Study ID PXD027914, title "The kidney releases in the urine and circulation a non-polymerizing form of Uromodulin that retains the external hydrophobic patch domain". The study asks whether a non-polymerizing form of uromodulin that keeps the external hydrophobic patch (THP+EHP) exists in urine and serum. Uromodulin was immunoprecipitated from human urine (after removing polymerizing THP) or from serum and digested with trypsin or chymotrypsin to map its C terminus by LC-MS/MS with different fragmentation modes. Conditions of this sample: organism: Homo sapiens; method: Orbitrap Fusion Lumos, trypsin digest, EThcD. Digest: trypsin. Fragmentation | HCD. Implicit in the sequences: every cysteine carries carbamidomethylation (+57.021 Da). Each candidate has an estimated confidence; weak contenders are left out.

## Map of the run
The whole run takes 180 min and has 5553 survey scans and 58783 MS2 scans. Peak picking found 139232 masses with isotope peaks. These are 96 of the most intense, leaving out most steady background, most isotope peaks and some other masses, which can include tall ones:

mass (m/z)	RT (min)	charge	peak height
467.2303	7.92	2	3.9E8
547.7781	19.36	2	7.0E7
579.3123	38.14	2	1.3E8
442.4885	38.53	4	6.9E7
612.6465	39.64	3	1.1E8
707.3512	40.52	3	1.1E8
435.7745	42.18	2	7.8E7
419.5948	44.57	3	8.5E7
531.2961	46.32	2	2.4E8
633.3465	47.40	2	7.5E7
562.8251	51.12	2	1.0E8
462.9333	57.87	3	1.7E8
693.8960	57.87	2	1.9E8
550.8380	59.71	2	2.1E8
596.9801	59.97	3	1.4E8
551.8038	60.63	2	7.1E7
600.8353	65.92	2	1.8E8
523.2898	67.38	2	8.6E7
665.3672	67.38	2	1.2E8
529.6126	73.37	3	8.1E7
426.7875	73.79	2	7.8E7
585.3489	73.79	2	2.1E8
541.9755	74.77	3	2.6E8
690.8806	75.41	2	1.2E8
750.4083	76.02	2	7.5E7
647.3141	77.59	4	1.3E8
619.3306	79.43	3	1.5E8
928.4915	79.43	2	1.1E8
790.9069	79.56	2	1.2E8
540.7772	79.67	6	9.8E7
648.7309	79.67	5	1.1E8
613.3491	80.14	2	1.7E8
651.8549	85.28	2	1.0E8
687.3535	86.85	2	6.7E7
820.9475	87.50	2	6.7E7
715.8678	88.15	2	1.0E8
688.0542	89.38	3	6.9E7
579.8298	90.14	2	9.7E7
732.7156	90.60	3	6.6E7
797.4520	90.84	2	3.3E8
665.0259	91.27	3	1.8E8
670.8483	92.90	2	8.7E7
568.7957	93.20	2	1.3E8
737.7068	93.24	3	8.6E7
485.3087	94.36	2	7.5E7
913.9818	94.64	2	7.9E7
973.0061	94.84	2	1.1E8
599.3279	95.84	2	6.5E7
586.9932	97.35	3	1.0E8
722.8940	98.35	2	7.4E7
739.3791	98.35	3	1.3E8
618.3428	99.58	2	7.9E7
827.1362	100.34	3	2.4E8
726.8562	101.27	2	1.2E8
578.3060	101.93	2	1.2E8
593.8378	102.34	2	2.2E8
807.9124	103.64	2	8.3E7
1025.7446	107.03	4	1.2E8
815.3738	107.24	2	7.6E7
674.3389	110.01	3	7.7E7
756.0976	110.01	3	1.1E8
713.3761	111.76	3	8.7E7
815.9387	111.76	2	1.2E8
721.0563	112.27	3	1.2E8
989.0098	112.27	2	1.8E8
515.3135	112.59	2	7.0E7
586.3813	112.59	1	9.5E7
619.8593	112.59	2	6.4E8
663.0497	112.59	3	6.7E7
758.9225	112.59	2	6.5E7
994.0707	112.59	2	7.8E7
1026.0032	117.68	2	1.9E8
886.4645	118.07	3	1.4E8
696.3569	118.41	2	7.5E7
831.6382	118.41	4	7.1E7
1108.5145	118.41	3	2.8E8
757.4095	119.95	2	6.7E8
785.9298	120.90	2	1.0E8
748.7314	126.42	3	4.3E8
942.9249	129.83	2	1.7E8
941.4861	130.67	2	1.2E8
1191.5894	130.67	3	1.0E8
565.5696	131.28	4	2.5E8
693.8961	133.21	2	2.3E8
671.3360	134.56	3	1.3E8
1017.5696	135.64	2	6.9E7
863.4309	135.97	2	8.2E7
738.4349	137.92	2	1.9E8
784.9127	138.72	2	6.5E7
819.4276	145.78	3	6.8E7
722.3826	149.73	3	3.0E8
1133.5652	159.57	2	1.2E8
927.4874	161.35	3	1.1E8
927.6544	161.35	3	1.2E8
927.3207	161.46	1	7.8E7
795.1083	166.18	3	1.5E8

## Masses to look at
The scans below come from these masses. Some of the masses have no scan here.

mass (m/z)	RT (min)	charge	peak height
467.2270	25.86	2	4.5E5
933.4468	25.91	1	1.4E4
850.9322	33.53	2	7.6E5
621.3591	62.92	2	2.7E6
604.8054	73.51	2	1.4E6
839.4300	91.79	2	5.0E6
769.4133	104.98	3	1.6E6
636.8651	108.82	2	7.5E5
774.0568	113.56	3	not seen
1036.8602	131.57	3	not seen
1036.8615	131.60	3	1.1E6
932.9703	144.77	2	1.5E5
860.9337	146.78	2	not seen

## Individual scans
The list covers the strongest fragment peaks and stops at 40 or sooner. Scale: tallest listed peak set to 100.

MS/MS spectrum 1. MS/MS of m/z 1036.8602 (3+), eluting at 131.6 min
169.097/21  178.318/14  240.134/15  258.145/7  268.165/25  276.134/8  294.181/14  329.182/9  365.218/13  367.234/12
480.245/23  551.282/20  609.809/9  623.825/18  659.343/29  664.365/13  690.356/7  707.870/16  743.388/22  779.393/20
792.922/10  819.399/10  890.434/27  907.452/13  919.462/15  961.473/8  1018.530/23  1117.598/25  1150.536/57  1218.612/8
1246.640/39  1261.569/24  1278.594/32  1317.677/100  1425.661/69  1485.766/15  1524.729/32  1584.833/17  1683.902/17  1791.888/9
Explained peaks:
294.181: y(2)
365.218: y(3)
480.245: y(4)
551.282: y(5)
664.365: y(6)
779.393: y(7)
907.452: y(8)
1150.536: y(10)
1278.594: y(11)
1425.661: y(12)
1524.729: y(13)
1791.888: y(16)
258.145: b(3)
919.462: b(9)
1018.530: b(10)
1117.598: b(11)
1246.640: b(12)
623.825: b(12)++
1317.677: b(13)
659.343: b(13)++
707.870: b(14)++
1485.766: b(15)
743.388: b(15)++
1584.833: b(16)
792.922: b(16)++
1683.902: b(17)
1261.569: y(11)-NH3
169.097: b(2)-H2O
240.134: b(3)-H2O
268.165: int VAP
276.134: int FQ
329.182: int SAVA
367.234: int PAVV
690.356: int PEHQVV
Peptide call: VSAVAPEHQVVEAPAVVFQDQQDLADAFK (0.98)

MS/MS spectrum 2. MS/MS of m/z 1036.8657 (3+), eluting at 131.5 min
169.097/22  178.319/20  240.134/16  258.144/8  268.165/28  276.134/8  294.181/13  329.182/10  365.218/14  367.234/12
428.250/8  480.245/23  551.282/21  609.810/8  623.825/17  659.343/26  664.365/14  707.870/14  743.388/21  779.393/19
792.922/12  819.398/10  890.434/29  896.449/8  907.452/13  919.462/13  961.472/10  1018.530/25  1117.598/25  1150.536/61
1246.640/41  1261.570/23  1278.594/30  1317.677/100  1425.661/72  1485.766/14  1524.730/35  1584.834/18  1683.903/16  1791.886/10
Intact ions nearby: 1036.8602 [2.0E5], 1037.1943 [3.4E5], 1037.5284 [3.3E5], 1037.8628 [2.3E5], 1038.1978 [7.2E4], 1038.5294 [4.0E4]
The same precursor as scan 1 and at about the same time. Shared peaks include that scan's y(6), y(7), y(8), y(10), y(11), y(12), y(13) and y(16).
Explained peaks:
294.181: y(2)
365.218: y(3)
480.245: y(4)
551.282: y(5)
664.365: y(6)
779.393: y(7)
907.452: y(8)
1150.536: y(10)
1278.594: y(11)
1425.661: y(12)
1524.730: y(13)
1791.886: y(16)
896.449: y(16)++
258.144: b(3)
428.250: b(5)
919.462: b(9)
1018.530: b(10)
1117.598: b(11)
1246.640: b(12)
623.825: b(12)++
1317.677: b(13)
659.343: b(13)++
707.870: b(14)++
1485.766: b(15)
743.388: b(15)++
1584.834: b(16)
792.922: b(16)++
1683.903: b(17)
1261.570: y(11)-NH3
169.097: b(2)-H2O
240.134: b(3)-H2O
268.165: int VAP
276.134: int FQ
329.182: int SAVA
367.234: int PAVV
Peptide call: VSAVAPEHQVVEAPAVVFQDQQDLADAFK (0.90)

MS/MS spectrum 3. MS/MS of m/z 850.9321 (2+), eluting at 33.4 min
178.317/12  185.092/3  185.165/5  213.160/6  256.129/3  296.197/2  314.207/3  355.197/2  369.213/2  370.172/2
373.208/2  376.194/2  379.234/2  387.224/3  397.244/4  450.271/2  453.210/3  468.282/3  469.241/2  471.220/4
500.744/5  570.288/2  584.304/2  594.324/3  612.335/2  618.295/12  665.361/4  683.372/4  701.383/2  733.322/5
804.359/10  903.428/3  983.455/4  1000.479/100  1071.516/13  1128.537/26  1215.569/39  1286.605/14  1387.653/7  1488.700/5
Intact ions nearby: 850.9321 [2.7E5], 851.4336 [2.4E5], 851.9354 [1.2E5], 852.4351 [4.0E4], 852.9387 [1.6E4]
Explained peaks:
376.194: y(3)
618.295: y(5)
733.322: y(6)
804.359: y(7)
903.428: y(8)
1000.479: y(9)
500.744: y(9)++
1071.516: y(10)
1128.537: y(11)
1215.569: y(12)
1286.605: y(13)
1387.653: y(14)
1488.700: y(15)
213.160: b(2)
314.207: b(3)
701.383: b(8)
983.455: y(9)-NH3
296.197: b(3)-H2O
397.244: b(4)-H2O
468.282: b(5)-H2O
612.335: b(7)-H2O
683.372: b(8)-H2O
185.165: a(2)
387.224: int LTTA
Peptide call: VLTTASGAPVADNQNSR (0.99)

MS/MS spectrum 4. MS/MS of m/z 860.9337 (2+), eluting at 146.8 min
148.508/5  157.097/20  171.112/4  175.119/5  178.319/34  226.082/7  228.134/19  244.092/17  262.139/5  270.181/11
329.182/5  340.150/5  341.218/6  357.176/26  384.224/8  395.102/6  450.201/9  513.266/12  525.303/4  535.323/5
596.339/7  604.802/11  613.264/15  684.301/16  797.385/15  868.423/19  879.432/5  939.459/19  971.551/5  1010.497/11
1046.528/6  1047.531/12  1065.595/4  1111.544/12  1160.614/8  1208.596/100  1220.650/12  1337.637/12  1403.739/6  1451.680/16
Explained peaks:
262.139: y(2)
450.201: y(4)
613.264: y(5)
684.301: y(6)
797.385: y(7)
868.423: y(8)
939.459: y(9)
1010.497: y(10)
1111.544: y(11)
1208.596: y(12)
604.802: y(12)++
1337.637: y(13)
1451.680: y(14)
157.097: b(1)
270.181: b(2)
384.224: b(3)
513.266: b(4)
226.082: int NE-H2O
228.134: int IN
244.092: int NE
357.176: int INE
525.303: int PTAAAL
Peptide call: (carb)-IINEPTAAALAYGMDK (0.85)

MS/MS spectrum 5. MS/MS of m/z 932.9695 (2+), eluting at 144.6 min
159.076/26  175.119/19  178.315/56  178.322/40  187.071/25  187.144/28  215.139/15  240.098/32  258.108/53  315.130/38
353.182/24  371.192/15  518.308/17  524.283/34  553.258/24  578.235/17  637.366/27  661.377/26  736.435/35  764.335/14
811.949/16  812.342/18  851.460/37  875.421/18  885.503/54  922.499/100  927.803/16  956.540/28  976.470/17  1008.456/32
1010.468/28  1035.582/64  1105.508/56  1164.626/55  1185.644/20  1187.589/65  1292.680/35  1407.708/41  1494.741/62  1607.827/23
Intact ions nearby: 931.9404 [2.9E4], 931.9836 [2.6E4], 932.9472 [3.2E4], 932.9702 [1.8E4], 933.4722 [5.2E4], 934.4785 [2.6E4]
Explained peaks:
175.119: y(1)
524.283: y(4)
637.366: y(5)
736.435: y(6)
851.460: y(7)
922.499: y(8)
1035.582: y(9)
1164.626: y(10)
1292.680: y(11)
1407.708: y(12)
1494.741: y(13)
1607.827: y(14)
258.108: b(2)
371.192: b(3)
240.098: b(2)-H2O
353.182: b(3)-H2O
812.342: b(7)-H2O
159.076: int AD-CO
187.071: int AD
Peptide call: EQLSDQEIADVLSYVR (0.99)

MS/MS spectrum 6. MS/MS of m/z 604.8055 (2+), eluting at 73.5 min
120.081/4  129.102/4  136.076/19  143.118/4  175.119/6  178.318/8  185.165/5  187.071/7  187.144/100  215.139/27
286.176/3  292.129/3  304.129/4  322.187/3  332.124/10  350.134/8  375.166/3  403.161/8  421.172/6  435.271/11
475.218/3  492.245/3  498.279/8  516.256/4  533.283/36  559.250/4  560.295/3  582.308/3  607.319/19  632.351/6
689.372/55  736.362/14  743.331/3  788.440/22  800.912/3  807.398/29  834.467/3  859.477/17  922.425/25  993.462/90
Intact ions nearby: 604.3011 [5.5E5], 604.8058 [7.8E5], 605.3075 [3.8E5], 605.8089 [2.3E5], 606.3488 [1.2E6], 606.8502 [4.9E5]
Explained peaks:
175.119: y(1)
533.283: y(5)
632.351: y(6)
689.372: y(7)
788.440: y(8)
859.477: y(9)
187.071: b(2)
350.134: b(3)
421.172: b(4)
516.256: y(5)-NH3
332.124: b(3)-H2O
403.161: b(4)-H2O
559.250: b(6)-H2O
292.129: int GYA
120.081: imm F
136.076: imm Y
Peptide call: EGYAVGVPFGGR (0.99)
Apparently also in the isolation window: TIADAEGDIFR, charge 2, m/z 604.30; its peaks: b(2) 215.139, b(3) 286.176, y(2) 322.187, y(3) 435.271, y(5) 607.319, y(6) 736.362, y(7) 807.398, y(8) 922.425, y(9) 993.462

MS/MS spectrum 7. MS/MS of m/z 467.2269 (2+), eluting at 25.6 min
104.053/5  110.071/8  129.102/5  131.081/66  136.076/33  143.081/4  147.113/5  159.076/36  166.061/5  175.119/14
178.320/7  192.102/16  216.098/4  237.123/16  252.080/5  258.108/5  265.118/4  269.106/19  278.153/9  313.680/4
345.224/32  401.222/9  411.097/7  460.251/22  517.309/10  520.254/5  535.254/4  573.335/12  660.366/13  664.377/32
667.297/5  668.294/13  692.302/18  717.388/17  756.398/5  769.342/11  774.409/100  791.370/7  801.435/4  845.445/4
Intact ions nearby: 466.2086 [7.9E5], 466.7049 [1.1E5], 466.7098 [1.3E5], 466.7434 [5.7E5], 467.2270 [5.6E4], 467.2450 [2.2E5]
Explained peaks:
175.119: y(1)
520.254: y(4)
692.302: y(6)
791.370: y(7)
143.081: b(2)
104.053: imm M
Peptide call: AAVGDMVDR (0.90)
Apparently also in the isolation window: SAGGSLDGLR, charge 2, m/z 466.74; its peaks: b(2) 159.076, b(3) 216.098, y(3) 345.224, y(4) 460.251, y(5) 573.335, y(6) 660.366, y(7) 717.388, y(8) 774.409, y(9) 845.445

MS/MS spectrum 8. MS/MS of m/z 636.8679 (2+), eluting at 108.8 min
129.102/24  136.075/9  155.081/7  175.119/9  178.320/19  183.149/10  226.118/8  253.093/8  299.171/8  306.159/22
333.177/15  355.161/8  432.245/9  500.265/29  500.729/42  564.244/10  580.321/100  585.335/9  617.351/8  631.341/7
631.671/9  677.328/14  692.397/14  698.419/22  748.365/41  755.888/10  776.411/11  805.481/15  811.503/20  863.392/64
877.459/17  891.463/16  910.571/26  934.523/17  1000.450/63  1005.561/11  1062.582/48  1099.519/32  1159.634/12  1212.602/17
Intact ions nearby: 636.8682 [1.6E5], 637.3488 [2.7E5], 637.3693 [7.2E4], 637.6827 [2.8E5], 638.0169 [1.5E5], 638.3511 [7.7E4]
Explained peaks:
333.177: y(3)
432.245: y(4)
692.397: y(6)
805.481: y(7)
934.523: y(8)
1005.561: y(9)
1062.582: y(10)
1159.634: y(11)
580.321: y(11)++
129.102: y(1)-H2O
183.149: a(2)
226.118: int PGA
355.161: int PGAE
Peptide call: LPGAELFLVGEK (0.90)
Apparently also in the isolation window: KGTLANLLVHDALEEMR, charge 3, m/z 637.34; its peaks: y(1) 175.119, y(2) 306.159, y(4) 564.244, b(6) 585.335, y(5) 677.328, b(7) 698.419, y(6) 748.365, b(8) 811.503, y(7) 863.392, b(9) 910.571, y(8) 1000.450, y(9) 1099.519, y(10) 1212.602

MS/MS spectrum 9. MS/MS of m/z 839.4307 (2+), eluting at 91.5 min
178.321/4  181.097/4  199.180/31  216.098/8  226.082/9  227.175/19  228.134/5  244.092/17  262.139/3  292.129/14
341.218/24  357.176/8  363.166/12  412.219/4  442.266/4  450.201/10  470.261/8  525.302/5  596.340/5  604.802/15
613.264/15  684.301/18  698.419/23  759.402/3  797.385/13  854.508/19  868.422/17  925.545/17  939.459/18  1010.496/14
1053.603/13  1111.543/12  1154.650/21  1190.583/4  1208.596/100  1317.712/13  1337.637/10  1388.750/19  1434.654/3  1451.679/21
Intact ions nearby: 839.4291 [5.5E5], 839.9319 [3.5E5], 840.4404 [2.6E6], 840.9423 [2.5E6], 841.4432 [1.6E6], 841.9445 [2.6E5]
Compared with scan 4, this peptide measures about 43.01 Da lighter. The peaks in common include that scan's y(8), y(9), y(10), y(11), y(12), y(12)++, y(13) and y(14). Moved by the same mass: that scan's b(2) to 227.175, b(3) to 341.218, b(4) to 470.261.
Explained peaks:
262.139: y(2)
450.201: y(4)
613.264: y(5)
684.301: y(6)
797.385: y(7)
868.422: y(8)
939.459: y(9)
1010.496: y(10)
1111.543: y(11)
1208.596: y(12)
604.802: y(12)++
1337.637: y(13)
1451.679: y(14)
227.175: b(2)
341.218: b(3)
470.261: b(4)
1190.583: y(12)-H2O
1434.654: y(14)-NH3
199.180: a(2)
442.266: a(4)
216.098: int NE-CO
226.082: int NE-H2O
228.134: int IN
244.092: int NE
292.129: int AYG
357.176: int INE
412.219: int PTAAA
525.302: int PTAAAL
Peptide call: IINEPTAAALAYGMDK (0.99)

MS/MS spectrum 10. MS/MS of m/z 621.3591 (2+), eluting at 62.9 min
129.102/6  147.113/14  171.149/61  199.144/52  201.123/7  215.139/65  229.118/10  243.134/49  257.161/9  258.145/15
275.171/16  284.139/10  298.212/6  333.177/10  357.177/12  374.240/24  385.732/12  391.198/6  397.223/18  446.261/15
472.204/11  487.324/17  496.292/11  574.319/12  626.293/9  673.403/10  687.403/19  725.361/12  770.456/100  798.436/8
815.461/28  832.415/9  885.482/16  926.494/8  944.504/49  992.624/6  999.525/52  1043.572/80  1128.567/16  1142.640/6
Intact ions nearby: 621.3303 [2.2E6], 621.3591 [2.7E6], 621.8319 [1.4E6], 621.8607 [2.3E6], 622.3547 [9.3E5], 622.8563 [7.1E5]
Explained peaks:
147.113: y(1)
333.177: y(3)
446.261: y(4)
574.319: y(5)
687.403: y(6)
815.461: y(7)
944.504: y(8)
1043.572: y(9)
1142.640: y(10)
199.144: b(2)
298.212: b(3)
129.102: y(1)-H2O
258.145: y(2)-H2O
798.436: y(7)-NH3
926.494: y(8)-H2O
171.149: a(2)
201.123: int VE-CO
229.118: int VE
Peptide call: VVVEQLQLGEK (0.99)
Apparently also in the isolation window: LENDPWLVQK, charge 2, m/z 621.33; its peaks: b(2) 243.134, y(2) 275.171, b(3) 357.177, y(3) 374.240, b(4) 472.204, y(4) 487.324, y(5) 673.403, y(6) 770.456, y(7) 885.482, y(8) 999.525, y(9) 1128.567

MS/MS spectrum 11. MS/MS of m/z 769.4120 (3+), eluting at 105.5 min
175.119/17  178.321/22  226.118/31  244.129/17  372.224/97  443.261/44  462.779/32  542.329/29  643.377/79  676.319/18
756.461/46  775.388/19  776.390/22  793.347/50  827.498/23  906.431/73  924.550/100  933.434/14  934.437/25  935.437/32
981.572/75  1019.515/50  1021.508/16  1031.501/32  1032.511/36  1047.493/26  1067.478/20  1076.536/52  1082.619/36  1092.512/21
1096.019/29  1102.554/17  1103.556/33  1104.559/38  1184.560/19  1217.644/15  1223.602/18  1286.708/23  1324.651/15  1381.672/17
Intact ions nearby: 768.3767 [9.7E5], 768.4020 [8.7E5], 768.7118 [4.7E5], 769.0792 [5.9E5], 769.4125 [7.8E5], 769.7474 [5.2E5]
Explained peaks: none
Peptide call: unassigned
Seems to contain ions of: KDSQGNYIIGFTGPALTVAPGAK, charge 3, m/z 769.08; its peaks: b(2) 244.129, y(4) 372.224, y(5) 443.261, y(6) 542.329, y(7) 643.377, y(8) 756.461, b(7) 793.347, y(9) 827.498, b(8) 906.431, y(10) 924.550, y(11) 981.572, b(9) 1019.515, b(10) 1076.536, y(12) 1082.619, b(11) 1223.602, y(14) 1286.708, b(12) 1324.651, b(13) 1381.672

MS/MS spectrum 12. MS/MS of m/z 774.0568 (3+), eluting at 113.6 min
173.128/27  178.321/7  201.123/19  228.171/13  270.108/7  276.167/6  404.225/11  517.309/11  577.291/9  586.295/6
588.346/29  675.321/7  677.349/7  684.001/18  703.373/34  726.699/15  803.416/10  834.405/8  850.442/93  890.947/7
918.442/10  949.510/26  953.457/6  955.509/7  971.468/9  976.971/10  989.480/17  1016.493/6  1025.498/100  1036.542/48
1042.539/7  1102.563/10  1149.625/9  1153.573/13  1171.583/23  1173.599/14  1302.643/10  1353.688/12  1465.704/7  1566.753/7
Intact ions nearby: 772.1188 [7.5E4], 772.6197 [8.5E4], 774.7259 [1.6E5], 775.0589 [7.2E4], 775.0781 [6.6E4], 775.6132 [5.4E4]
Explained peaks:
675.321: y(5)
803.416: y(6)
918.442: y(7)
989.480: y(8)
1102.563: y(9)
1173.599: y(10)
1302.643: y(11)
1465.704: y(12)
1566.753: y(13)
834.405: y(14)++
890.947: y(15)++
976.971: y(17)++
1025.498: y(18)++
684.001: y(18)+++
726.699: y(19)+++
971.468: y(8)-H2O
1016.493: y(18)-H2O++
270.108: int PGD
Peptide call: (carb)-VKPGDLTTYEALADKQWEGR (0.85)

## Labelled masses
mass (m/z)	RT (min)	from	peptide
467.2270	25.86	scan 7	AAVGDMVDR
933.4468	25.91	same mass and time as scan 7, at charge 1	AAVGDMVDR
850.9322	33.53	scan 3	VLTTASGAPVADNQNSR
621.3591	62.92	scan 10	VVVEQLQLGEK
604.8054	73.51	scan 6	EGYAVGVPFGGR
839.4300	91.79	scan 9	IINEPTAAALAYGMDK
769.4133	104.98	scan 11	unknown
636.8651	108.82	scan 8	LPGAELFLVGEK
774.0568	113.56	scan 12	(carb)-VKPGDLTTYEALADKQWEGR
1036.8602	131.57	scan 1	VSAVAPEHQVVEAPAVVFQDQQDLADAFK
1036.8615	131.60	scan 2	VSAVAPEHQVVEAPAVVFQDQQDLADAFK
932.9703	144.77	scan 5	EQLSDQEIADVLSYVR
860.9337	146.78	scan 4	(carb)-IINEPTAAALAYGMDK